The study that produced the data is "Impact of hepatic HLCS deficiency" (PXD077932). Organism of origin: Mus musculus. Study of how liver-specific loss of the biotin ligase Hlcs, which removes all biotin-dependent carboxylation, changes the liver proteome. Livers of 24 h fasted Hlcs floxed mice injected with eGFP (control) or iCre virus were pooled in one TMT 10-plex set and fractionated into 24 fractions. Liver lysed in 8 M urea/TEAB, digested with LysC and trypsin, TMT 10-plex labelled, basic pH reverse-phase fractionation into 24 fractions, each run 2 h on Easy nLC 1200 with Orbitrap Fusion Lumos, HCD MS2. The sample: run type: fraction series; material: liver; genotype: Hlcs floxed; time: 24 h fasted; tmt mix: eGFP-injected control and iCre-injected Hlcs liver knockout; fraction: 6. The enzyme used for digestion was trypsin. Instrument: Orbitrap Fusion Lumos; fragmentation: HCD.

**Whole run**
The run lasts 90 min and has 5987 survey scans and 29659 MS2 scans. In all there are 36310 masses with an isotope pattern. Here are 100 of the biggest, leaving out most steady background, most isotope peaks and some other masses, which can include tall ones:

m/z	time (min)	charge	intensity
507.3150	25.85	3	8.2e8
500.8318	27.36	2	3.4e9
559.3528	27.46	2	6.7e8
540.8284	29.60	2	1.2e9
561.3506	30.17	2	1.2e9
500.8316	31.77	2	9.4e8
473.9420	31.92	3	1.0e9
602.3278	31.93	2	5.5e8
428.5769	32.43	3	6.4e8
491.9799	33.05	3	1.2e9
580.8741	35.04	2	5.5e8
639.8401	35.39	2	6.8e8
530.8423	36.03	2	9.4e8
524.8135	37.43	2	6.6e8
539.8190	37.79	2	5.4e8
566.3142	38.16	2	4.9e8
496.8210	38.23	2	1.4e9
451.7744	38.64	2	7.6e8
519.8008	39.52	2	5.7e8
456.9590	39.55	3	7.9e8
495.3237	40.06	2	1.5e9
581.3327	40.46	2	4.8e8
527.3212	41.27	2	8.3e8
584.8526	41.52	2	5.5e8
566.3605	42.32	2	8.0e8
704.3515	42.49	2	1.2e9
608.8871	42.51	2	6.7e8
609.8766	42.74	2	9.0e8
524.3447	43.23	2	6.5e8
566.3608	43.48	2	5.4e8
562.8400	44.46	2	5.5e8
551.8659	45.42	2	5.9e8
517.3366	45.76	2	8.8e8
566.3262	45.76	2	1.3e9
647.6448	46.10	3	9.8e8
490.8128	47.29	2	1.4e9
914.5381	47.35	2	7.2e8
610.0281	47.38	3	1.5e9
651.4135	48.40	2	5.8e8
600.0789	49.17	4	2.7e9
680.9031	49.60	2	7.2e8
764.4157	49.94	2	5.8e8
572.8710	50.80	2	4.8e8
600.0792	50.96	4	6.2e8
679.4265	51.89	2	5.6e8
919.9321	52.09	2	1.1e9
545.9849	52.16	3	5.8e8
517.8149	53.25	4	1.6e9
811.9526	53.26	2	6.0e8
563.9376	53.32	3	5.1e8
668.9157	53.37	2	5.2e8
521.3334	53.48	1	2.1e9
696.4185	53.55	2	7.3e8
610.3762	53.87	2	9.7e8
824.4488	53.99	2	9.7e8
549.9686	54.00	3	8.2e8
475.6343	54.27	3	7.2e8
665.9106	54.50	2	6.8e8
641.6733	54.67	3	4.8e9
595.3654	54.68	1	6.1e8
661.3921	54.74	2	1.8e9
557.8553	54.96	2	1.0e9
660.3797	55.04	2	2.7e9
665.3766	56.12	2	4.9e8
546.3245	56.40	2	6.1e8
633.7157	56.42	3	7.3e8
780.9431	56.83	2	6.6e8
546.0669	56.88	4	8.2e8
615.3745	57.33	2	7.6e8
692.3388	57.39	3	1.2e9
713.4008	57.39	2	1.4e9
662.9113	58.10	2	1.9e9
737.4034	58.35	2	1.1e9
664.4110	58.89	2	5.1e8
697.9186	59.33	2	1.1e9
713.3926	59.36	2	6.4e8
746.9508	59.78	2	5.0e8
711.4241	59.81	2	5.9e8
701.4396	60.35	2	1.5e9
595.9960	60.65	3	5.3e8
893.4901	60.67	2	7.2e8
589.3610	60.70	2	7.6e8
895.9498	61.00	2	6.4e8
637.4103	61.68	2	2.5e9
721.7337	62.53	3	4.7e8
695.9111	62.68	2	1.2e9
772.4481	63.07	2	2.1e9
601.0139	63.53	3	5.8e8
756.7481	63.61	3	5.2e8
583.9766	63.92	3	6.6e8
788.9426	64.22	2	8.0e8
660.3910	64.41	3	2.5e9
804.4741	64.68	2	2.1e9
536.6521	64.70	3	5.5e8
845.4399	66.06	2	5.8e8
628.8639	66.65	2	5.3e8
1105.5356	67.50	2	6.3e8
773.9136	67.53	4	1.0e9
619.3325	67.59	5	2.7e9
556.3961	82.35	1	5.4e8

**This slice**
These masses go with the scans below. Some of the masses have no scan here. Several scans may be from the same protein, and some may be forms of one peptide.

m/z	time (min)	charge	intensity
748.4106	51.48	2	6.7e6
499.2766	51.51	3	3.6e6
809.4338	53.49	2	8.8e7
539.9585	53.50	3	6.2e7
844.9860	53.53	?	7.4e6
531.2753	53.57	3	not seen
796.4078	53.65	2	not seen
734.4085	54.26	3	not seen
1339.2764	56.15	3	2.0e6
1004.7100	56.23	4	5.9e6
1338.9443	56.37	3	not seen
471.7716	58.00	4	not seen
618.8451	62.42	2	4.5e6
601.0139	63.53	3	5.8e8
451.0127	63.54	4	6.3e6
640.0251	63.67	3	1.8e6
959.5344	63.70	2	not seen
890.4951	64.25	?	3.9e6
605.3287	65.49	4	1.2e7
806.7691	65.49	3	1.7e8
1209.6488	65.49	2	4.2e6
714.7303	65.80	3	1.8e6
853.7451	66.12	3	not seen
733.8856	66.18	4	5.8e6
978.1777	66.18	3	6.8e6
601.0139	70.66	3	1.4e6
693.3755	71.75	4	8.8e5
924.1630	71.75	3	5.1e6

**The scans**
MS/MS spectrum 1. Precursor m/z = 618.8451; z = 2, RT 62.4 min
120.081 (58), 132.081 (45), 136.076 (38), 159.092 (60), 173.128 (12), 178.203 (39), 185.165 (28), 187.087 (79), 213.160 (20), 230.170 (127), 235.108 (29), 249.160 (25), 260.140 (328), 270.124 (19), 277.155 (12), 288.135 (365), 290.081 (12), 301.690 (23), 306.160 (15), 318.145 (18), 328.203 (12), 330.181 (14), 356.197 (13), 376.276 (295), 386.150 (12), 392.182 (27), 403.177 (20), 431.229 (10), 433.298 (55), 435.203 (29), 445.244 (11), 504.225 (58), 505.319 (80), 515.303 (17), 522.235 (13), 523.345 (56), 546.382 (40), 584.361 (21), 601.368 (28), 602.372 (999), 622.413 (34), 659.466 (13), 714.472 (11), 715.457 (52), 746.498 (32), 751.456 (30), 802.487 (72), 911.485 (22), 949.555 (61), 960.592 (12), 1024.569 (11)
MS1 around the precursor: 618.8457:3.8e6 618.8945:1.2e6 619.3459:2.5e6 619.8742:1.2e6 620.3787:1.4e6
Fragment matches:
mz,ion
376.276,y1 +K[TMT6plex]
505.319,y2 +E
602.372,y3 +P
715.457,y4 +I
802.487,y5 +S
949.555,y6 +F
288.135,b2 +TW
435.203,b3 +F
522.235,b4 +S
584.361,y3-H2O
270.124,b2-H2O
504.225,b4-H2O
260.140,a2
235.108,internal FS
445.244,internal FSIP
120.081,imm. F
159.092,imm. W
230.170,intact tag
Candidates, best first: {"TWFSIPEK[TMT6plex]": "99%"}

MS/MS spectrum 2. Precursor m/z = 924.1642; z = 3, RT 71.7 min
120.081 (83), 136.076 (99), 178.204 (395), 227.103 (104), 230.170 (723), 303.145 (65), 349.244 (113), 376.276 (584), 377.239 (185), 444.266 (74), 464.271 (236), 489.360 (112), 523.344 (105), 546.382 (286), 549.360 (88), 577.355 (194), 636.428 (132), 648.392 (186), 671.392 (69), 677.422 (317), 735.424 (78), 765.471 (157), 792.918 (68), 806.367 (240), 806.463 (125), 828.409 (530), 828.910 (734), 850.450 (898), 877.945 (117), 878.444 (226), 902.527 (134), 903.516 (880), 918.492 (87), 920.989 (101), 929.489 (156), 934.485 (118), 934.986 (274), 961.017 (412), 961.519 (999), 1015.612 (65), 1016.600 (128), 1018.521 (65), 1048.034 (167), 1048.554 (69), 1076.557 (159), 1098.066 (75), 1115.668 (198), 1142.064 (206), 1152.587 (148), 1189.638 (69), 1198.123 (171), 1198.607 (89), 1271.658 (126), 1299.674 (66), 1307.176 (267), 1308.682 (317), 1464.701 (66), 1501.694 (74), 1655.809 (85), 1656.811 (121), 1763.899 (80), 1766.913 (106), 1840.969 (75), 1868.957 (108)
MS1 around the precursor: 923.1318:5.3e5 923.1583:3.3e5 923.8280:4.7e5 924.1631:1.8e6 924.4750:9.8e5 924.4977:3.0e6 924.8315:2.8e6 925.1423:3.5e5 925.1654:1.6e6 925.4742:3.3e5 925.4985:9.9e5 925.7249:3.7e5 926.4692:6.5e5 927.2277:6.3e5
Fragment matches:
mz,ion
376.276,y1 +K[TMT6plex]
489.360,y2 +I
546.382,y3 +G
677.422,y4 +M
806.463,y5 +E
903.516,y6 +P
1016.600,y7 +L
1115.668,y8 +V
961.017,y14++
377.239,b1 +[TMT6plex]-F
464.271,b2 +S
577.355,b3 +I
648.392,b4 +A
735.424,b5 +S
850.450,b6 +D
1655.809,b12
828.409,b12++
877.945,b13++ +V
934.485,b14++ +L
792.918,y12-NH3++
1152.587,b8-NH3
349.244,a1
549.360,a3
918.492,prec-NH3+++
227.103,internal PE
120.081,imm. F
136.076,imm. Y
230.170,intact tag
828.910,b12++ iso1
878.444,b13++ iso1
1656.811,b12 iso1
Candidates, best first: {"[TMT6plex]-FSIASDYRLEEDVLPEMGIK[TMT6plex]": "99%"}

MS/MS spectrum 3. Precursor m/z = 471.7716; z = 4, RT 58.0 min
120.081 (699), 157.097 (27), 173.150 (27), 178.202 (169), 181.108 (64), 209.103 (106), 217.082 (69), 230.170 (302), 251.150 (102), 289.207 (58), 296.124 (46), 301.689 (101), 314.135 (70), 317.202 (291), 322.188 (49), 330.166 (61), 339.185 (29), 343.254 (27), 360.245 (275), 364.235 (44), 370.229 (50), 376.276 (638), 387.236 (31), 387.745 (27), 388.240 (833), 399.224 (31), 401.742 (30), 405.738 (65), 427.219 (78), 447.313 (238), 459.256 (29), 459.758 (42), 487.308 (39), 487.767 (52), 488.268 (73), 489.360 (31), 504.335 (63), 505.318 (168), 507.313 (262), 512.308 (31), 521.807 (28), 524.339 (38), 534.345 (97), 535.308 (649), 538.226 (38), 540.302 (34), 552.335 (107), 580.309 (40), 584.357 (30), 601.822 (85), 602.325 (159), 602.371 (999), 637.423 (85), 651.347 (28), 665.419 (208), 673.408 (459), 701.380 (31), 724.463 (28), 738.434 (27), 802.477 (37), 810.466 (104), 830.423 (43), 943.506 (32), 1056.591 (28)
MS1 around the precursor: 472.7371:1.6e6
Fragment matches:
mz,ion
376.276,y1 +K[TMT6plex]
505.318,y2 +E
602.371,y3 +P
301.689,y3++
673.408,y4 +A
810.466,y5 +H
405.738,y5++
317.202,b1 +[TMT6plex]-S
388.240,b2 +A
535.308,b3 +F
487.308,y2-H2O
584.357,y3-H2O
370.229,b2-H2O
701.380,b5-H2O
830.423,b6-H2O
943.506,b7-H2O
1056.591,b8-H2O
289.207,a1
360.245,a2
507.313,a3
181.108,internal HA-CO
209.103,internal HA
217.082,internal SE
251.150,internal LH
296.124,internal PSE-H2O
314.135,internal PSE
322.188,internal LHA
330.166,internal SEI
364.235,internal ILH
427.219,internal PSEI
540.302,internal PSEIL
120.081,imm. F
230.170,intact tag
Candidates, best first: {"[TMT6plex]-SAFPSEILHAPEK[TMT6plex]": "99%"}

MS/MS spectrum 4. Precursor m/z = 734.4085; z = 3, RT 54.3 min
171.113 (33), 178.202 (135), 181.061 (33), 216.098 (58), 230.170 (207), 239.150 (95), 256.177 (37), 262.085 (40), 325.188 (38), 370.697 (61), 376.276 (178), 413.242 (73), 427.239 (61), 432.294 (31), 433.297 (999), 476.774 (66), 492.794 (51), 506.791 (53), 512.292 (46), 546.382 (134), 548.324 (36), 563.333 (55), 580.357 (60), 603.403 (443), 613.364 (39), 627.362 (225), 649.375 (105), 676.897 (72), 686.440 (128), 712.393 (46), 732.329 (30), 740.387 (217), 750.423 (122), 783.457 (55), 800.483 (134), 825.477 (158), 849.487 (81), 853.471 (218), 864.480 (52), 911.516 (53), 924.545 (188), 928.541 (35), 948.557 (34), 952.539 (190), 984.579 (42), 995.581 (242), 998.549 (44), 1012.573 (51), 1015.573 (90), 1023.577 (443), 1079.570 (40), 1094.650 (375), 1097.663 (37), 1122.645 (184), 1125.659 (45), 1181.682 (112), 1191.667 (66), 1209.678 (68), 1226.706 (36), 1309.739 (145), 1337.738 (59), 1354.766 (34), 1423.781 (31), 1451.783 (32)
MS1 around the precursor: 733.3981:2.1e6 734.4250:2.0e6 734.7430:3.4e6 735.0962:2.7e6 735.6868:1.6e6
Fragment matches:
mz,ion
376.276,y1 +K[TMT6plex]
433.297,y2 +G
546.382,y3 +I
603.403,y4 +G
864.480,y6 +NM[Oxidation]
1079.570,y8 +SQ
256.177,b2 +VR
580.357,b5 +PLN
740.387,b6 +C[Carbamidomethyl]
370.697,b6++
853.471,b7 +I
427.239,b7++
952.539,b8 +V
476.774,b8++
1023.577,b9 +A
512.292,b9++
1122.645,b10 +V
1209.678,b11 +S
1337.738,b12 +Q
1451.783,b13 +N
686.440,y5-CH4SO
800.483,y6-CH4SO
928.541,y7-CH4SO
1015.573,y8-CH4SO
239.150,b2-NH3
563.333,b5-NH3
1191.667,b11-H2O
712.393,a6
825.477,a7
924.545,a8
995.581,a9
1094.650,a10
1181.682,a11
1309.739,a12
1423.781,a13
171.113,internal VA
216.098,internal SQ
262.085,internal NM[Oxidation]
325.188,internal PLN
230.170,intact tag
Candidates, best first: {"VRPLNC[Carbamidomethyl]IVAVSQNM[Oxidation]GIGK[TMT6plex]": "99%"}

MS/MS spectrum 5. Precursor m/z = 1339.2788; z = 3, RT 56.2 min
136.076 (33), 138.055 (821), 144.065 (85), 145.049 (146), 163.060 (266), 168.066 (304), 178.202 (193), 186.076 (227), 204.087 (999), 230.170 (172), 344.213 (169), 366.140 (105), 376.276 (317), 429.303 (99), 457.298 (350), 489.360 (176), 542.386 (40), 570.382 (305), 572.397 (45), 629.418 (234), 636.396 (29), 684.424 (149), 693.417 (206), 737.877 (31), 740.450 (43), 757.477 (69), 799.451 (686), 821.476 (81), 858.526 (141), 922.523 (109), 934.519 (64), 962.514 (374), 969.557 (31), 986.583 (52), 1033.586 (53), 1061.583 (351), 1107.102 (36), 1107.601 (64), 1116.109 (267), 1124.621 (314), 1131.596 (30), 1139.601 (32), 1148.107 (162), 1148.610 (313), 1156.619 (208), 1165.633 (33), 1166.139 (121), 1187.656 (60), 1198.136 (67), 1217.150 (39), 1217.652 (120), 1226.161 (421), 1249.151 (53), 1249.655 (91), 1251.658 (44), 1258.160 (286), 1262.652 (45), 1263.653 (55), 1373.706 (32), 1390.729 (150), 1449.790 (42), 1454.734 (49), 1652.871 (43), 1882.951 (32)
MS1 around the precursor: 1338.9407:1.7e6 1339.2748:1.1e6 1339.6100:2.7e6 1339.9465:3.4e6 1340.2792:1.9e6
Fragment matches:
mz,ion
376.276,y1 +K[TMT6plex]
489.360,y2 +I
636.396,y3 +M[Oxidation]
693.417,y4 +G
821.476,y5 +Q
922.523,y6 +T
1251.658,y9 +SNQ
344.213,b1 +[TMT6plex]-N
457.298,b2 +L
570.382,b3 +I
684.424,b4 +N
799.451,b5 +D
962.514,b6 +Y
1061.583,b7 +V
1148.610,b8 +S
1262.652,b9 +N
1390.729,b10 +Q
572.397,y3-CH4SO
629.418,y4-CH4SO
757.477,y5-CH4SO
858.526,y6-CH4SO
986.583,y7-CH4SO
1187.656,y9-CH4SO
1449.790,y11-CH4SO
1131.596,b8-NH3
429.303,a2
542.386,a3
934.519,a6
1033.586,a7
138.055,HexNAc fragment oxonium
144.065,HexNAc fragment oxonium
168.066,HexNAc-2H2O oxonium
186.076,HexNAc-H2O oxonium
204.087,HexNAc oxonium
366.140,HexHexNAc oxonium
1156.619,Y0++
1258.160,Y1++
136.076,imm. Y
230.170,intact tag
1263.653,b9 iso1
Candidates, best first: {"[TMT6plex]-NLINDYVSN[Glycan:HexNAc2Hex8]QTQGM[Oxidation]IK[TMT6plex] with an M+1 precursor": "90%"}

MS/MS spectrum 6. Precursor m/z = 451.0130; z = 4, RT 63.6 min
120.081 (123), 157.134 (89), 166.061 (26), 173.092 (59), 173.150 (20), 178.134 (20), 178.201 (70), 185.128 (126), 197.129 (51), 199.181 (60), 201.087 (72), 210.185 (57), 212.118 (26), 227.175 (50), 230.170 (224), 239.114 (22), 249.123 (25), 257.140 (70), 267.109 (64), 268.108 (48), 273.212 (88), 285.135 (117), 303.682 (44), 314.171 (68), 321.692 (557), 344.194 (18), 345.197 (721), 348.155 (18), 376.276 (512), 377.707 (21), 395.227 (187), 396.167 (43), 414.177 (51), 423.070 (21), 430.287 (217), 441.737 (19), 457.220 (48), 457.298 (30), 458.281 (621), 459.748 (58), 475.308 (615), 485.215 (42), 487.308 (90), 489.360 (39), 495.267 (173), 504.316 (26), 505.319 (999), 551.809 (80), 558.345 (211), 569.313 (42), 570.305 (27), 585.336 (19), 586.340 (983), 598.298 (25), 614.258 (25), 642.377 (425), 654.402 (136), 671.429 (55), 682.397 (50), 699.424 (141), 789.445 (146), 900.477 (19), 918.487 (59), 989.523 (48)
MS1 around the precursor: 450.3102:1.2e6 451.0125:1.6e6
Fragment matches:
mz,ion
376.276,y1 +K[TMT6plex]
505.319,y2 +E
642.377,y3 +H
321.692,y3++
789.445,y4 +F
395.227,y4++
918.487,y5 +E
459.748,y5++
989.523,y6 +A
495.267,y6++
551.809,y7++ +L
345.197,b1 +[TMT6plex]-D
458.281,b2 +L
586.340,b3 +Q
699.424,b4 +I
487.308,y2-H2O
900.477,y5-H2O
569.313,b3-NH3
682.397,b4-NH3
430.287,a2
558.345,a3
671.429,a4
157.134,internal LA-CO
173.092,internal AE-CO
185.128,internal LA
199.181,internal IL-CO
201.087,internal AE
227.175,internal IL
239.114,internal HE-CO
257.140,internal FH-CO
267.109,internal HE
285.135,internal FH
314.171,internal LAE
348.155,internal AEF
396.167,internal EFH-H2O
414.177,internal EFH
485.215,internal AEFH
120.081,imm. F
230.170,intact tag
Candidates, best first: {"[TMT6plex]-DLQILAEFHEK[TMT6plex]": "99%"}

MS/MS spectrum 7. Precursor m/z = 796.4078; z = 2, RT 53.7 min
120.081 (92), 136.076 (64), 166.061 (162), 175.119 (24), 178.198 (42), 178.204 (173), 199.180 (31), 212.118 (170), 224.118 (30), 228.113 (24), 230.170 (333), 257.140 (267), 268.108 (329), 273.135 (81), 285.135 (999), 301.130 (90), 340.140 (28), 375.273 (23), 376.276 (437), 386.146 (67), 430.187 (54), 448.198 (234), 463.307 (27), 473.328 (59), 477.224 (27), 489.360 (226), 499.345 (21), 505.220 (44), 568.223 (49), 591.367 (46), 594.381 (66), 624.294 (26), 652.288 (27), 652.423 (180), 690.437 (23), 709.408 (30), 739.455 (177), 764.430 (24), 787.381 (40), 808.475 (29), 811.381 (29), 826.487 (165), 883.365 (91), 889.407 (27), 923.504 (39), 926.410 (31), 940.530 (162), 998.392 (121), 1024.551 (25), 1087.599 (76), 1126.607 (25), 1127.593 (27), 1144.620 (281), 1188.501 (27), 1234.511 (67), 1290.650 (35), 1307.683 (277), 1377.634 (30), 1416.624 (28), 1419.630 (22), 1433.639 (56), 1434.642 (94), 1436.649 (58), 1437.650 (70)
Fragment matches:
mz,ion
376.276,y1 +K[TMT6plex]
489.360,y2 +L
652.423,y3 +Y
739.455,y4 +S
826.487,y5 +S
940.530,y6 +N
1087.599,y7 +F
1144.620,y8 +G
1307.683,y9 +Y
285.135,b2 +FH
448.198,b3 +Y
505.220,b4 +G
652.288,b5 +F
808.475,y5-H2O
923.504,y6-NH3
1126.607,y8-H2O
1127.593,y8-NH3
1290.650,y9-NH3
430.187,b3-H2O
257.140,a2
477.224,a4
624.294,a5
273.135,internal HY-CO
301.130,internal HY
120.081,imm. F
136.076,imm. Y
230.170,intact tag
Candidates, best first: {"FHYGFNSSYLK[TMT6plex]": "99%"}

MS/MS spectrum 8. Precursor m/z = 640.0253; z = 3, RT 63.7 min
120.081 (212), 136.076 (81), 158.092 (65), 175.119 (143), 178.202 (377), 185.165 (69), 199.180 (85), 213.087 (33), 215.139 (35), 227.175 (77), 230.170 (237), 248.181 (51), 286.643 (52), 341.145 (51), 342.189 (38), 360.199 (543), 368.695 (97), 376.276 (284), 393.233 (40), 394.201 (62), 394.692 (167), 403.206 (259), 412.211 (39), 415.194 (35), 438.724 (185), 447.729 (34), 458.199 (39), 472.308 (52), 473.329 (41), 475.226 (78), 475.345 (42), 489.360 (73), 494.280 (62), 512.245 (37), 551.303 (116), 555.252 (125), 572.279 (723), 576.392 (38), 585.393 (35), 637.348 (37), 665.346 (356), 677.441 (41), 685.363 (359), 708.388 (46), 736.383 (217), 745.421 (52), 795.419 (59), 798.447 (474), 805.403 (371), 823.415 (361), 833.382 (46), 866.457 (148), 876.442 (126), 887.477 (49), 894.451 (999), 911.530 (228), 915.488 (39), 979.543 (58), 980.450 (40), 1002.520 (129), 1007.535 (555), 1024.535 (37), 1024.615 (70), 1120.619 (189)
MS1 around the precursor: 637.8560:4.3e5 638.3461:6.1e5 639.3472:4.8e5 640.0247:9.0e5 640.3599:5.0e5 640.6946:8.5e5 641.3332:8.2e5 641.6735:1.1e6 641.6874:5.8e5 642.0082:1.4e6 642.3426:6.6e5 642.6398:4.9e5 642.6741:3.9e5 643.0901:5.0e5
Fragment matches:
mz,ion
175.119,y1 +R
360.199,y3 +QG
475.226,y4 +D
572.279,y5 +P
286.643,y5++
685.363,y6 +L
798.447,y7 +I
911.530,y8 +L
1024.615,y9 +L
393.233,b1 +[TMT6plex]-Y
494.280,b2 +T
551.303,b3 +G
665.346,b4 +N
736.383,b5 +A
823.415,b6 +S
894.451,b7 +A
1007.535,b8 +L
1120.619,b9 +L
158.092,y1-NH3
342.189,y3-H2O
458.199,y4-NH3
555.252,y5-NH3
805.403,b6-H2O
876.442,b7-H2O
637.348,a4
708.388,a5
795.419,a6
866.457,a7
979.543,a8
199.180,internal LL-CO
213.087,internal PD
227.175,internal LL
341.145,internal PDQ
136.076,imm. Y
230.170,intact tag
Candidates, best first: {"[TMT6plex]-YTGNASALLILPDQGR": "99%"}

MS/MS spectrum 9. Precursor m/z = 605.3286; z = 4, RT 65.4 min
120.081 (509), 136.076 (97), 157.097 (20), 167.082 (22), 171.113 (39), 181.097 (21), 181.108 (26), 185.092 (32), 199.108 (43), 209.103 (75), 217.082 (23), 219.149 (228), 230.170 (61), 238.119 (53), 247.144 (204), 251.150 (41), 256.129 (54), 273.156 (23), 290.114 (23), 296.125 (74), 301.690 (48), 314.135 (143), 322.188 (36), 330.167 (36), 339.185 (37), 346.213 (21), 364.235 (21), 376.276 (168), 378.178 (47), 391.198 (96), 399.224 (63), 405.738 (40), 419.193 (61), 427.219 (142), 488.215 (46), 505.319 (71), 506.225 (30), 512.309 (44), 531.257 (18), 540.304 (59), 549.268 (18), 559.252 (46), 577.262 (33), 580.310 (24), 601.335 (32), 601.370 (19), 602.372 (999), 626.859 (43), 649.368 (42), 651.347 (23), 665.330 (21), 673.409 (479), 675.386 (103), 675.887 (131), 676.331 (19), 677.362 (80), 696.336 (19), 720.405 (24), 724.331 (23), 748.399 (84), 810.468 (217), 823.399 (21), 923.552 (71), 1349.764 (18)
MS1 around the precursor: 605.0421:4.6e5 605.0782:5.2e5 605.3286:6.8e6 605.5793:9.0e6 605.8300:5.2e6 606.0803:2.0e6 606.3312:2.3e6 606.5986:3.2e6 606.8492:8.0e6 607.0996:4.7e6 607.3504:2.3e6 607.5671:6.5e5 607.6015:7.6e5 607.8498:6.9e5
Compared with scan 3, this peptide measures about 534.23 Da heavier. Shared peaks include that scan's y1, y2, y3, y3++, y4, y5 and y5++.
Fragment matches:
mz,ion
376.276,y1 +K[TMT6plex]
505.319,y2 +E
602.372,y3 +P
301.690,y3++
673.409,y4 +A
810.468,y5 +H
405.738,y5++
923.552,y6 +L
626.859,y9++ +SEI
1349.764,y10 +P
675.386,y10++
247.144,b2 +VF
346.213,b3 +V
601.335,b6 +PTG
219.149,a2
157.097,internal PS-CO
167.082,internal PS-H2O
171.113,internal PT-CO
181.097,internal PT-H2O
181.108,internal HA-CO
185.092,internal PS
199.108,internal PT
209.103,internal HA
217.082,internal SE
238.119,internal PTG-H2O
251.150,internal LH
256.129,internal PTG
296.125,internal PSE-H2O
314.135,internal PSE
322.188,internal LHA
330.167,internal SEI
364.235,internal ILH
419.193,internal PTGY
427.219,internal PSEI
506.225,internal PTGYS
540.304,internal PSEIL
577.262,internal PTGYSA
677.362,internal PSEILH
120.081,imm. F
136.076,imm. Y
230.170,intact tag
675.887,y10++ iso1
Candidates, best first: {"VFVPTGYSAFPSEILHAPEK[TMT6plex]": "99%"}

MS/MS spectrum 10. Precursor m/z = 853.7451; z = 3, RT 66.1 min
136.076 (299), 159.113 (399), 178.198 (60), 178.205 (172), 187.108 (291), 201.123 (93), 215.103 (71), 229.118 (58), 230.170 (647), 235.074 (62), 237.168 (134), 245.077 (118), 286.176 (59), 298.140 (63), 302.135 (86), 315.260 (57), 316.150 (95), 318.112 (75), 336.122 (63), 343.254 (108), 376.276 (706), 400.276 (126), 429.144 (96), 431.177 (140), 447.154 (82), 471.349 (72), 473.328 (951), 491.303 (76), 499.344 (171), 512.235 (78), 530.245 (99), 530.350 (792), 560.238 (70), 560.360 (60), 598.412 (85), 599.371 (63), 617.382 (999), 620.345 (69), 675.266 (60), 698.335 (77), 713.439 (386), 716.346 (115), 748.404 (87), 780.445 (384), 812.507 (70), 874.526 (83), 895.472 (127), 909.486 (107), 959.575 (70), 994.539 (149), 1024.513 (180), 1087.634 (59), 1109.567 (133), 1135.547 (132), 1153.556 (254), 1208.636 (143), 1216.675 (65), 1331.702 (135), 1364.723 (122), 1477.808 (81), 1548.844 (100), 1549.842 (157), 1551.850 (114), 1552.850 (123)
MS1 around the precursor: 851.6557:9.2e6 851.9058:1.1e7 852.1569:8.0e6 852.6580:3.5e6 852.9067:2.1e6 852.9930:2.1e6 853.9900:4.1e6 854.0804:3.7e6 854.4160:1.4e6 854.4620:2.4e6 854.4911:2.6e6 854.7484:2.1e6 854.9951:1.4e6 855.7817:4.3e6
Fragment matches:
mz,ion
376.276,y1 +K[TMT6plex]
473.328,y2 +P
237.168,y2++
530.350,y3 +G
617.382,y4 +S
780.445,y5 +Y
909.486,y6 +E
1024.513,y7 +D
1153.556,y8 +E
187.108,b2 +SV
286.176,b3 +V
716.346,b7
599.371,y4-H2O
1135.547,y8-H2O
698.335,b7-H2O
159.113,a2
201.123,internal SL
215.103,internal VD
229.118,internal LD
235.074,internal SM[Oxidation]
245.077,internal ED
298.140,internal DSL-H2O
302.135,internal VDS
316.150,internal DSL
318.112,internal SM[Oxidation]T-H2O
336.122,internal SM[Oxidation]T
431.177,internal DSLD
136.076,imm. Y
230.170,intact tag
Candidates, best first: {"SVVDSLDIESM[Oxidation]TIEDEYSGPK[TMT6plex]": "99%"}

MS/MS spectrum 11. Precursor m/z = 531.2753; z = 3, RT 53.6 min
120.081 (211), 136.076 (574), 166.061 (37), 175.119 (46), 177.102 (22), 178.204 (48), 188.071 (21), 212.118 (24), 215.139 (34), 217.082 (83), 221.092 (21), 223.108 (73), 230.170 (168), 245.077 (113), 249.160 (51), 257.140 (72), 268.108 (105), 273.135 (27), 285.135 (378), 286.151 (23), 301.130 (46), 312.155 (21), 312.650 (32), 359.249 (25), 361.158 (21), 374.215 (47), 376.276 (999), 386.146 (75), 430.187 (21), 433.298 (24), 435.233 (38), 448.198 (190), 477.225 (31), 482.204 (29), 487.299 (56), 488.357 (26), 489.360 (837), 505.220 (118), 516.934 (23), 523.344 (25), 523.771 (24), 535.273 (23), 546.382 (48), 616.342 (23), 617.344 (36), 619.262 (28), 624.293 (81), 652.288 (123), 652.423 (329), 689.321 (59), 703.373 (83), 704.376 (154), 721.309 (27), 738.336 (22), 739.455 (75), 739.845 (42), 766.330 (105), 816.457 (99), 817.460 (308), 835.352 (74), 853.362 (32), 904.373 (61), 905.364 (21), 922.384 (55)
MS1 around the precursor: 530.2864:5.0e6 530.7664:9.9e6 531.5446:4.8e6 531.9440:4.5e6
Same neutral mass as scan 7, in a different charge state and at about the same time. The peaks in common include that scan's b2, b3, b4, b5, y1, y2, y3 and y4.
Fragment matches:
mz,ion
376.276,y1 +K[TMT6plex]
489.360,y2 +L
652.423,y3 +Y
739.455,y4 +S
285.135,b2 +FH
448.198,b3 +Y
505.220,b4 +G
652.288,b5 +F
766.330,b6 +N
853.362,b7 +S
359.249,y1-NH3
430.187,b3-H2O
835.352,b7-H2O
922.384,b8-H2O
257.140,a2
477.225,a4
624.293,a5
738.336,a6
221.092,internal YG
273.135,internal HY-CO
301.130,internal HY
482.204,internal YGFN
120.081,imm. F
136.076,imm. Y
230.170,intact tag
Candidates, best first: {"FHYGFNSSYLK[TMT6plex]": "99%"}

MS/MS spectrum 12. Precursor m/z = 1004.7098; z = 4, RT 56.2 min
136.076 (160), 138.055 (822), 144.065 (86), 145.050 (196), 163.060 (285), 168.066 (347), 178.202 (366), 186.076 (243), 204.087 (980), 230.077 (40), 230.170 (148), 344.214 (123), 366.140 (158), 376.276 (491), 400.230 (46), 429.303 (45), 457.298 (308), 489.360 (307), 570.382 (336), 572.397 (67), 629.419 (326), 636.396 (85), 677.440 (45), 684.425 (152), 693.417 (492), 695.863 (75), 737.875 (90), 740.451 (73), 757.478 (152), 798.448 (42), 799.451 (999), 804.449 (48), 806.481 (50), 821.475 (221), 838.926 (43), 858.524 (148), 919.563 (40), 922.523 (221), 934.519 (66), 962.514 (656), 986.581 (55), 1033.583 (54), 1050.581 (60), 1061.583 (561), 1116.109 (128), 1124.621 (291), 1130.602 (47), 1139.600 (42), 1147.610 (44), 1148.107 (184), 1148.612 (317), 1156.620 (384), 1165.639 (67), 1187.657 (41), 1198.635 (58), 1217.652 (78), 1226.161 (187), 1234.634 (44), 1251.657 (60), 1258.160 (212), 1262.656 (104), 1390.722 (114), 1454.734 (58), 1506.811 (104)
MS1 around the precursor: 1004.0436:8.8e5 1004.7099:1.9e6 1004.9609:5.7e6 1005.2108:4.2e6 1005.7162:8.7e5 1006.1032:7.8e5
Fragment matches:
mz,ion
376.276,y1 +K[TMT6plex]
489.360,y2 +I
636.396,y3 +M[Oxidation]
693.417,y4 +G
821.475,y5 +Q
922.523,y6 +T
1050.581,y7 +Q
1251.657,y9 +SN
344.214,b1 +[TMT6plex]-N
457.298,b2 +L
570.382,b3 +I
684.425,b4 +N
799.451,b5 +D
962.514,b6 +Y
1061.583,b7 +V
1148.612,b8 +S
1262.656,b9 +N
1390.722,b10 +Q
572.397,y3-CH4SO
629.419,y4-CH4SO
757.478,y5-CH4SO
804.449,y5-NH3
858.524,y6-CH4SO
986.581,y7-CH4SO
1187.657,y9-CH4SO
1234.634,y9-NH3
1130.602,b8-H2O
429.303,a2
934.519,a6
1033.583,a7
138.055,HexNAc fragment oxonium
144.065,HexNAc fragment oxonium
168.066,HexNAc-2H2O oxonium
186.076,HexNAc-H2O oxonium
204.087,HexNAc oxonium
366.140,HexHexNAc oxonium
1156.620,Y0++
1258.160,Y1++
230.077,internal ND
136.076,imm. Y
230.170,intact tag
Candidates, best first: {"[TMT6plex]-NLINDYVSN[Glycan:HexNAc2Hex8]QTQGM[Oxidation]IK[TMT6plex] with an M+1 precursor": "90%"}

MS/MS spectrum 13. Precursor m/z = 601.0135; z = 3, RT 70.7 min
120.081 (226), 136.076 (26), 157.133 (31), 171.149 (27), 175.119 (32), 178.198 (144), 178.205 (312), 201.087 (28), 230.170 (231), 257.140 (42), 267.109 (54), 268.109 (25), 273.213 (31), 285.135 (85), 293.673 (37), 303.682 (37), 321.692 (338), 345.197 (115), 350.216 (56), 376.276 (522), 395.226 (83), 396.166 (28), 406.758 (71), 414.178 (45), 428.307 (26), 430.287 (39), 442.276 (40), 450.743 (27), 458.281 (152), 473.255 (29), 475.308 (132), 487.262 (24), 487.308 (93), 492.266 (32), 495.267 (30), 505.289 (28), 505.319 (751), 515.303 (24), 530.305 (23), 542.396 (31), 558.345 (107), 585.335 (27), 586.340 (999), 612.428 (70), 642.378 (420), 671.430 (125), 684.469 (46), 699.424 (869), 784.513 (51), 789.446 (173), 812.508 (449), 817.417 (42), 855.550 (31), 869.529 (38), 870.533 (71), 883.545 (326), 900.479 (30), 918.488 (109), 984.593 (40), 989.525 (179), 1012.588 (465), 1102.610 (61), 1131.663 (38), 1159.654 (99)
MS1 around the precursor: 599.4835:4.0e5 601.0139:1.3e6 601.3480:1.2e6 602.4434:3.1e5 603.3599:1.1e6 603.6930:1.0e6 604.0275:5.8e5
Same neutral mass as scan 6, at another charge, but 7 min later. Shared peaks include scan 6's y2, y3, y3++, y4, y4++, y5, y6 and y6++.
Fragment matches:
mz,ion
376.276,y1 +K[TMT6plex]
505.319,y2 +E
642.378,y3 +H
321.692,y3++
789.446,y4 +F
395.226,y4++
918.488,y5 +E
989.525,y6 +A
495.267,y6++
1102.610,y7 +L
345.197,b1 +[TMT6plex]-D
458.281,b2 +L
586.340,b3 +Q
699.424,b4 +I
812.508,b5 +L
883.545,b6 +A
1012.588,b7 +E
1159.654,b8 +F
487.308,y2-H2O
900.479,y5-H2O
450.743,y5-H2O++
430.287,a2
558.345,a3
671.430,a4
784.513,a5
855.550,a6
984.593,a7
1131.663,a8
201.087,internal AE
257.140,internal FH-CO
267.109,internal HE
285.135,internal FH
396.166,internal EFH-H2O
414.178,internal EFH
120.081,imm. F
230.170,intact tag
Candidates, best first: {"[TMT6plex]-DLQILAEFHEK[TMT6plex]": "99%"}

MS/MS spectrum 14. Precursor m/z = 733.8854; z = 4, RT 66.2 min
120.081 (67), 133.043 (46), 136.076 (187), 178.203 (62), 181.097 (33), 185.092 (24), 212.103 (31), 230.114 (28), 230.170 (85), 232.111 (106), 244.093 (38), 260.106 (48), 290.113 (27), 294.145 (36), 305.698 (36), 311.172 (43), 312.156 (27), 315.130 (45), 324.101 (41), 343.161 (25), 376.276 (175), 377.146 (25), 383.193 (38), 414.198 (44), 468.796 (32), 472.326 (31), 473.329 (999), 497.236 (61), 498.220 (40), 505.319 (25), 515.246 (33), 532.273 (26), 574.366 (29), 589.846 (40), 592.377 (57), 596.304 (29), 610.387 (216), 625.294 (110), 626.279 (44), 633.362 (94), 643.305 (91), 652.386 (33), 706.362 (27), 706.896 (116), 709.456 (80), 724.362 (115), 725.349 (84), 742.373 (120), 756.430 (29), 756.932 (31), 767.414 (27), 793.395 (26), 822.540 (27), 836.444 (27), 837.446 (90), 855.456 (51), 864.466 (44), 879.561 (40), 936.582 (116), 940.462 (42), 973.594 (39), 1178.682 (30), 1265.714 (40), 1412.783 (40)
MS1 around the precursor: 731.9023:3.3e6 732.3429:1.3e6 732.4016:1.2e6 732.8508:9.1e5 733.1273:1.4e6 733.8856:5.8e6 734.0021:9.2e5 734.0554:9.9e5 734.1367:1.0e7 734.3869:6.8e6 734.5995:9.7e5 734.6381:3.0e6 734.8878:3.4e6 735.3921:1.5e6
Fragment matches:
mz,ion
376.276,y1 +K[TMT6plex]
473.329,y2 +P
610.387,y3 +H
305.698,y3++
709.456,y4 +V
822.540,y5 +L
879.561,y6 +G
936.582,y7 +G
468.796,y7++
1178.682,y9 +NQ
589.846,y9++
1265.714,y10 +S
633.362,y10++
1412.783,y11 +F
706.896,y11++
756.430,y12++ +V
836.444,y13++ +C[Carbamidomethyl]
230.114,b2 +QT
515.246,b5 +VAD
643.305,b6 +Q
742.373,b7 +V
855.456,b8 +L
592.377,y3-H2O
212.103,b2-H2O
311.172,b3-H2O
312.156,b3-NH3
383.193,b4-NH3
497.236,b5-H2O
498.220,b5-NH3
625.294,b6-H2O
626.279,b6-NH3
724.362,b7-H2O
725.349,b7-NH3
837.446,b8-H2O
232.111,internal C[Carbamidomethyl]V-CO
244.093,internal DQ
260.106,internal C[Carbamidomethyl]V
315.130,internal ADQ
324.101,internal YC[Carbamidomethyl]
343.161,internal DQV
414.198,internal VADQ
120.081,imm. F
133.043,imm. C(cam)
136.076,imm. Y
230.170,intact tag
756.932,y12++ iso1
Candidates, best first: {"QTVADQVLVGSYC[Carbamidomethyl]VFSNQGGLVHPK[TMT6plex]": "99%"}

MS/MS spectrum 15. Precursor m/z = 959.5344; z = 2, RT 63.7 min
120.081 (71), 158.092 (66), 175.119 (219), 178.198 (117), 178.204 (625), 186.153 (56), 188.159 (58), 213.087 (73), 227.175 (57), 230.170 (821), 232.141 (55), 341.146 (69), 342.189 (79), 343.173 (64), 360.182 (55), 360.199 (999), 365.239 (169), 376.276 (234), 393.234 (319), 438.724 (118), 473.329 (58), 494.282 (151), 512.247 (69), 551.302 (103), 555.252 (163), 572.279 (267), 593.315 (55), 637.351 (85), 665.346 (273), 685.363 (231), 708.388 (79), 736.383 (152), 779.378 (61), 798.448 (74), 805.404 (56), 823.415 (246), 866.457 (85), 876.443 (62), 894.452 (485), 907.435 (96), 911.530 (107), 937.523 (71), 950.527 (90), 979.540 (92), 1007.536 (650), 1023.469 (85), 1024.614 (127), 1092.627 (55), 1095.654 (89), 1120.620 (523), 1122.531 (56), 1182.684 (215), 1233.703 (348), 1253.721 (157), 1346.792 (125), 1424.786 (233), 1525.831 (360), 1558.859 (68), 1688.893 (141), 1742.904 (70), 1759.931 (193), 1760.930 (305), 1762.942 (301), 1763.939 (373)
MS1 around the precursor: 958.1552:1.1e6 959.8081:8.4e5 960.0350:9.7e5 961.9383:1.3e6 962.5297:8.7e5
The same neutral mass as scan 8, at another charge and at about the same time. Recurring here: scan 8's b9, y1, y3, y5, y6, y7, y8 and y9.
Fragment matches:
mz,ion
175.119,y1 +R
232.141,y2 +G
360.199,y3 +Q
572.279,y5 +PD
685.363,y6 +L
798.448,y7 +I
911.530,y8 +L
1024.614,y9 +L
1095.654,y10 +A
1182.684,y11 +S
1253.721,y12 +A
1424.786,y14 +GN
1525.831,y15 +T
393.234,b1 +[TMT6plex]-Y
494.282,b2 +T
551.302,b3 +G
665.346,b4 +N
736.383,b5 +A
823.415,b6 +S
894.452,b7 +A
1007.536,b8 +L
1120.620,b9 +L
1233.703,b10 +I
1346.792,b11 +L
1558.859,b13 +PD
158.092,y1-NH3
342.189,y3-H2O
343.173,y3-NH3
555.252,y5-NH3
805.404,b6-H2O
876.443,b7-H2O
365.239,a1
637.351,a4
708.388,a5
866.457,a7
979.540,a8
1092.627,a9
950.527,prec-H2O++
213.087,internal PD
227.175,internal LL
341.146,internal PDQ
230.170,intact tag
Candidates, best first: {"[TMT6plex]-YTGNASALLILPDQGR": "99%"}

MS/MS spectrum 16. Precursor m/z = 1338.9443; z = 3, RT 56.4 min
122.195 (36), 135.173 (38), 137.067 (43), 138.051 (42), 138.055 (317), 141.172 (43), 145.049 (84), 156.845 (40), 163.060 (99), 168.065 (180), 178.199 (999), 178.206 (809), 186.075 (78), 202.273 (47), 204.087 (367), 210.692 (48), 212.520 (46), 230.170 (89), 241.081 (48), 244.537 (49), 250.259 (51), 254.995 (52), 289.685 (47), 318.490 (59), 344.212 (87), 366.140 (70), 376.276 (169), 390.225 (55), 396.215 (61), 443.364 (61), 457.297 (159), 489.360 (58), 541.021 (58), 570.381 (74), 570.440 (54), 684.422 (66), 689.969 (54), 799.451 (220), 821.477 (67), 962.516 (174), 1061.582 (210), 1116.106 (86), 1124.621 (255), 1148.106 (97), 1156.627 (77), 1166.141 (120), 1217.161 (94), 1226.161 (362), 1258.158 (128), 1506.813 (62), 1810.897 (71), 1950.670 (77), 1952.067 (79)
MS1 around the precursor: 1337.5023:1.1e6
Fragment matches:
mz,ion
376.276,y1 +K[TMT6plex]
489.360,y2 +I
821.477,y5 +QGM[Oxidation]
344.212,b1 +[TMT6plex]-N
457.297,b2 +L
570.381,b3 +I
684.422,b4 +N
799.451,b5 +D
962.516,b6 +Y
1061.582,b7 +V
138.055,HexNAc fragment oxonium
168.065,HexNAc-2H2O oxonium
186.075,HexNAc-H2O oxonium
204.087,HexNAc oxonium
366.140,HexHexNAc oxonium
1156.627,Y0++
1258.158,Y1++
230.170,intact tag
Candidates, best first: {"[TMT6plex]-NLINDYVSN[Glycan:HexNAc2Hex8]QTQGM[Oxidation]IK[TMT6plex]": "90%"}

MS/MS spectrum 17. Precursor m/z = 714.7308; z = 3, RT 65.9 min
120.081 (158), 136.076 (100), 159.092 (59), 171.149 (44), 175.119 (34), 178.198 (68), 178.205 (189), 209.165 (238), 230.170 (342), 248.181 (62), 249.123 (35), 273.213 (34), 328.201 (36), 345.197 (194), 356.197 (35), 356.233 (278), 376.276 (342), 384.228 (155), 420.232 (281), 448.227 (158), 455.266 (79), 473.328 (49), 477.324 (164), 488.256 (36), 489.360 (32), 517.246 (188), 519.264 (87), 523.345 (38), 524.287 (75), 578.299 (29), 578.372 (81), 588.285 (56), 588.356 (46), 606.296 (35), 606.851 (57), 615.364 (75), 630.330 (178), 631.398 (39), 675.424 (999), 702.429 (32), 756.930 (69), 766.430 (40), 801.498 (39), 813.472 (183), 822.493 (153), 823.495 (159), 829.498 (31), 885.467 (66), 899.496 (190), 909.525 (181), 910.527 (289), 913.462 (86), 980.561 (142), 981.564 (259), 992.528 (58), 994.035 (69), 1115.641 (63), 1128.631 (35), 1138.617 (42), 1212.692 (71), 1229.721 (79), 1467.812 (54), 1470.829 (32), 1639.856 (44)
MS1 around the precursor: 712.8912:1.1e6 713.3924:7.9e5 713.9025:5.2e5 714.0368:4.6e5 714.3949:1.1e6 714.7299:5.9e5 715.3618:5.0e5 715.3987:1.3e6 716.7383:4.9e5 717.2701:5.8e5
Fragment matches:
mz,ion
376.276,y1 +K[TMT6plex]
523.345,y2 +F
766.430,y4 +NE
1229.721,y8
615.364,y8++
756.930,y10++ +PW
813.472,y11++ +L
899.496,y13++ +GD
345.197,b1 +[TMT6plex]-N[Deamidated]
517.246,b3 +GD
630.330,b4 +L
913.462,b6 +PW
1115.641,y7-NH3
1212.692,y8-NH3
606.851,y8-NH3++
885.467,a6
120.081,imm. F
159.092,imm. W
230.170,intact tag
Candidates, best first: {"[TMT6plex]-N[Deamidated]GDLPWPPLRNEFK[TMT6plex]": "99%"}

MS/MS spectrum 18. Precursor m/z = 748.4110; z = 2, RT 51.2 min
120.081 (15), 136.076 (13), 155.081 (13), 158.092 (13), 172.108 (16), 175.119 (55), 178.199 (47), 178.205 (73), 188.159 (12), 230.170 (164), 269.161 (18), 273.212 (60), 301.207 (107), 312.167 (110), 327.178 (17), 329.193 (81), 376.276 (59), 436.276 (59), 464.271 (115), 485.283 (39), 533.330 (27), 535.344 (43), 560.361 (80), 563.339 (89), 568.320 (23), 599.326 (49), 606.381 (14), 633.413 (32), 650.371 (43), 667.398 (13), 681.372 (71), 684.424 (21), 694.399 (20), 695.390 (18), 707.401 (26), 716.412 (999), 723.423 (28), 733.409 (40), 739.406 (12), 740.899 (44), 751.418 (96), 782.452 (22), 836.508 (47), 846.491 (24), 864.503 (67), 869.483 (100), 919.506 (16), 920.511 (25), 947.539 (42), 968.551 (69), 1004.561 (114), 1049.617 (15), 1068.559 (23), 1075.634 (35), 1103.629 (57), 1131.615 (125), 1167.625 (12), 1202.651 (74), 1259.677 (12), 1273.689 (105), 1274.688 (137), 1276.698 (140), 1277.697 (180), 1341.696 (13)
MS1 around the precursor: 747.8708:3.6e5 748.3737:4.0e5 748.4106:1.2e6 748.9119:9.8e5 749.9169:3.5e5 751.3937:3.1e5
Fragment matches:
mz,ion
175.119,y1 +R
329.193,y3 +PG
485.283,y5 +GV
301.207,b1 +[TMT6plex]-A
464.271,b2 +Y
563.339,b3 +V
650.371,b4 +S
751.418,b5 +T
864.503,b6 +L
1068.559,b8 +M[Oxidation]G
1167.625,b9 +V
158.092,y1-NH3
312.167,y3-NH3
568.320,y6-CH4SO
782.452,y8-CH4SO
869.483,y9-CH4SO
968.551,y10-CH4SO
1131.615,y11-CH4SO
733.409,b5-H2O
846.491,b6-H2O
947.539,b7-CH4SO
1004.561,b8-CH4SO
1103.629,b9-CH4SO
273.212,a1
436.276,a2
535.344,a3
723.423,a5
836.508,a6
716.412,prec-CH4SO++
739.406,prec-H2O++
136.076,imm. Y
230.170,intact tag
Candidates, best first: {"[TMT6plex]-AYVSTLM[Oxidation]GVPGR": "99%"}

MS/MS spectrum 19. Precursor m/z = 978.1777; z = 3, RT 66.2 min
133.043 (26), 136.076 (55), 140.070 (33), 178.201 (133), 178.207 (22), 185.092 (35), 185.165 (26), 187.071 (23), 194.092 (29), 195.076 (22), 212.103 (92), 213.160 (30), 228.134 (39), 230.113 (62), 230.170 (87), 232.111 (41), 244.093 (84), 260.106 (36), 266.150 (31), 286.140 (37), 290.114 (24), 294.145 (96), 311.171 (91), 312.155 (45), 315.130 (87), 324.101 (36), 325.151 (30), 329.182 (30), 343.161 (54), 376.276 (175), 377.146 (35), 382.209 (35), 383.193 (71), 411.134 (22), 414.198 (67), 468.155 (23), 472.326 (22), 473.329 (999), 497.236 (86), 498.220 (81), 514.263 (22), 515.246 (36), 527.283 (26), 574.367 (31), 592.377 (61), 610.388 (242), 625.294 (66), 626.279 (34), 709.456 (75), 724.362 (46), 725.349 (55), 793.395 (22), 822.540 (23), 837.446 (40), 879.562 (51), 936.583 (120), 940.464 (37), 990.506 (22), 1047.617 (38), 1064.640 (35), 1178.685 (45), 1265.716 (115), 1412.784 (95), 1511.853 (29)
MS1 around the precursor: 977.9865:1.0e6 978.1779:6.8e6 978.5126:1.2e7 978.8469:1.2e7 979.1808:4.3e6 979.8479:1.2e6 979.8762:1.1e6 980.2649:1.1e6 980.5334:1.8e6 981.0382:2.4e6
Same neutral mass as scan 14, at another charge and at about the same time. The peaks in common include that scan's y3, y4, y5, y6, y7, y9, y10 and y11.
Fragment matches:
mz,ion
376.276,y1 +K[TMT6plex]
473.329,y2 +P
610.388,y3 +H
709.456,y4 +V
822.540,y5 +L
879.562,y6 +G
936.583,y7 +G
1064.640,y8 +Q
1178.685,y9 +N
1265.716,y10 +S
1412.784,y11 +F
1511.853,y12 +V
230.113,b2 +QT
329.182,b3 +V
515.246,b5 +AD
592.377,y3-H2O
1047.617,y8-NH3
212.103,b2-H2O
311.171,b3-H2O
312.155,b3-NH3
382.209,b4-H2O
383.193,b4-NH3
497.236,b5-H2O
498.220,b5-NH3
625.294,b6-H2O
626.279,b6-NH3
724.362,b7-H2O
725.349,b7-NH3
837.446,b8-H2O
185.165,internal VL-CO
187.071,internal AD
213.160,internal VL
228.134,internal QV
232.111,internal C[Carbamidomethyl]V-CO
244.093,internal DQ
260.106,internal C[Carbamidomethyl]V
286.140,internal VAD
315.130,internal ADQ
324.101,internal YC[Carbamidomethyl]
343.161,internal DQV
411.134,internal SYC[Carbamidomethyl]
414.198,internal VADQ
468.155,internal GSYC[Carbamidomethyl]
133.043,imm. C(cam)
136.076,imm. Y
230.170,intact tag
Candidates, best first: {"QTVADQVLVGSYC[Carbamidomethyl]VFSNQGGLVHPK[TMT6plex]": "99%"}

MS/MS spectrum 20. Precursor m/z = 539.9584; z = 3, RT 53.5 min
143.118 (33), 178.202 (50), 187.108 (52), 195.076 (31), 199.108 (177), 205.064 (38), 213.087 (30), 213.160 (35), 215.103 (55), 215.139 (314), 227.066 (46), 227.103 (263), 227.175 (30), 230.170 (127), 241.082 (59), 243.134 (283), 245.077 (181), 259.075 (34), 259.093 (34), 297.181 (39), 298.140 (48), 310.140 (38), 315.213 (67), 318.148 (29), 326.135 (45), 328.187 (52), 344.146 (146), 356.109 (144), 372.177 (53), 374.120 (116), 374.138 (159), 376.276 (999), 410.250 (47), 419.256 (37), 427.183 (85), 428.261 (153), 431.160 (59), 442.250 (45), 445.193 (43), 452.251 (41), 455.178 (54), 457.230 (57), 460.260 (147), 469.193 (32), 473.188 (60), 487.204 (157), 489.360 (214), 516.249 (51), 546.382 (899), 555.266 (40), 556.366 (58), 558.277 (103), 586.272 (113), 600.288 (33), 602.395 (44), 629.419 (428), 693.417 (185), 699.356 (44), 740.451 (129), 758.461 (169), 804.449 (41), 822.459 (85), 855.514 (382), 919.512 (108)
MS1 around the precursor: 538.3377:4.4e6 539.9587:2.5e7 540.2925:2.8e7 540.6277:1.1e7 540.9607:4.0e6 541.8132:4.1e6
Compared with scan 2, this peptide measures about 1152.62 Da lighter. The peaks in common include scan 2's y1, y2 and y3.
Fragment matches:
mz,ion
376.276,y1 +K[TMT6plex]
489.360,y2 +I
546.382,y3 +G
693.417,y4 +M[Oxidation]
822.459,y5 +E
919.512,y6 +P
460.260,y6++
243.134,b2 +LE
372.177,b3 +E
487.204,b4 +D
586.272,b5 +V
699.356,b6 +L
629.419,y4-CH4SO
758.461,y5-CH4SO
804.449,y5-H2O
855.514,y6-CH4SO
428.261,y6-CH4SO++
469.193,b4-H2O
215.139,a2
558.277,a5
187.108,internal DV-CO
199.108,internal PE-CO
205.064,internal M[Oxidation]G
213.160,internal VL
215.103,internal DV
227.066,internal ED-H2O
227.103,internal PE
241.082,internal EE-H2O
245.077,internal ED
259.093,internal EE
318.148,internal M[Oxidation]GI
326.135,internal EDV-H2O
328.187,internal DVL
344.146,internal EDV
356.109,internal EED-H2O
374.120,internal EED
374.138,internal PEM[Oxidation]
431.160,internal PEM[Oxidation]G
457.230,internal EDVL
473.188,internal EEDV
230.170,intact tag
Candidates, best first: {"LEEDVLPEM[Oxidation]GIK[TMT6plex]": "99%"}

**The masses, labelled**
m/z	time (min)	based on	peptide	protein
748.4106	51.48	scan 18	[TMT6plex]-AYVSTLM[Oxidation]GVPGR	Eif3f
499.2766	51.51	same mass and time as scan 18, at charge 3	[TMT6plex]-AYVSTLM[Oxidation]GVPGR	Eif3f
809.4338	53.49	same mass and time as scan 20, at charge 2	LEEDVLPEM[Oxidation]GIK[TMT6plex]	Serpina3k
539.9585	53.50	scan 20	LEEDVLPEM[Oxidation]GIK[TMT6plex]	Serpina3k
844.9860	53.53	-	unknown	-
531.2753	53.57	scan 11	FHYGFNSSYLK[TMT6plex]	Ephx1
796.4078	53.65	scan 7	FHYGFNSSYLK[TMT6plex]	Ephx1
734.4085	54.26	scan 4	VRPLNC[Carbamidomethyl]IVAVSQNM[Oxidation]GIGK[TMT6plex]	Dhfr
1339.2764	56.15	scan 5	[TMT6plex]-NLINDYVSN[Glycan:HexNAc2Hex8]QTQGM[Oxidation]IK[TMT6plex] with an M+1 precursor	Serpina3k
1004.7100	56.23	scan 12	[TMT6plex]-NLINDYVSN[Glycan:HexNAc2Hex8]QTQGM[Oxidation]IK[TMT6plex] with an M+1 precursor	Serpina3k
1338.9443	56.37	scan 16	[TMT6plex]-NLINDYVSN[Glycan:HexNAc2Hex8]QTQGM[Oxidation]IK[TMT6plex]	Serpina3k
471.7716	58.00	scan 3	[TMT6plex]-SAFPSEILHAPEK[TMT6plex]	Ephx1
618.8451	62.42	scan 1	TWFSIPEK[TMT6plex]	Dhfr
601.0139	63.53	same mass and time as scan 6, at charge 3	[TMT6plex]-DLQILAEFHEK[TMT6plex]	Serpina3k (or a close relative)
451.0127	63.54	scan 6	[TMT6plex]-DLQILAEFHEK[TMT6plex]	Serpina3k (or a close relative)
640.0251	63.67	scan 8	[TMT6plex]-YTGNASALLILPDQGR	Serpina3k
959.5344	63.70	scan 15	[TMT6plex]-YTGNASALLILPDQGR	Serpina3k
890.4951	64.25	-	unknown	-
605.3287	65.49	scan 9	VFVPTGYSAFPSEILHAPEK[TMT6plex]	Ephx1
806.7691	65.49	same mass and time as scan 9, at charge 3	VFVPTGYSAFPSEILHAPEK[TMT6plex]	Ephx1
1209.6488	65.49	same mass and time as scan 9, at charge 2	VFVPTGYSAFPSEILHAPEK[TMT6plex]	Ephx1
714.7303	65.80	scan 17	[TMT6plex]-N[Deamidated]GDLPWPPLRNEFK[TMT6plex]	Dhfr
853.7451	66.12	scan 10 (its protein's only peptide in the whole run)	SVVDSLDIESM[Oxidation]TIEDEYSGPK[TMT6plex]	Ppp5c (rests on one peptide)
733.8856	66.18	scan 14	QTVADQVLVGSYC[Carbamidomethyl]VFSNQGGLVHPK[TMT6plex]	Eif6
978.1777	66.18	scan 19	QTVADQVLVGSYC[Carbamidomethyl]VFSNQGGLVHPK[TMT6plex]	Eif6
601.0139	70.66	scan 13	[TMT6plex]-DLQILAEFHEK[TMT6plex]	Serpina3k (or a close relative)
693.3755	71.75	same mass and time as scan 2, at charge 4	[TMT6plex]-FSIASDYRLEEDVLPEMGIK[TMT6plex]	Serpina3k
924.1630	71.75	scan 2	[TMT6plex]-FSIASDYRLEEDVLPEMGIK[TMT6plex]	Serpina3k

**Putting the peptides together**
- Scans 1, 4 and 17: 3 peptides of Dihydrofolate reductase (Dhfr, P00375). These scans cover residues 2-33 and 57-64 of its 187 residues.
- Scans 2, 5, 6, 8, 12, 13, 15, 16 and 20: 5 peptides of Serine (or cysteine) peptidase inhibitor, clade A, member 3K (Serpina3k, A0A0R4J0I1). These scans cover residues 145-155, 177-192, 267-282 and 315-334 of its 418 residues. 1 of the peptides could also come from a close relative.
- Scans 3, 7, 9 and 11: 3 peptides of Epoxide hydrolase 1 (Ephx1, Q9D379). These scans cover residues 81-91 and 392-411 of its 455 residues.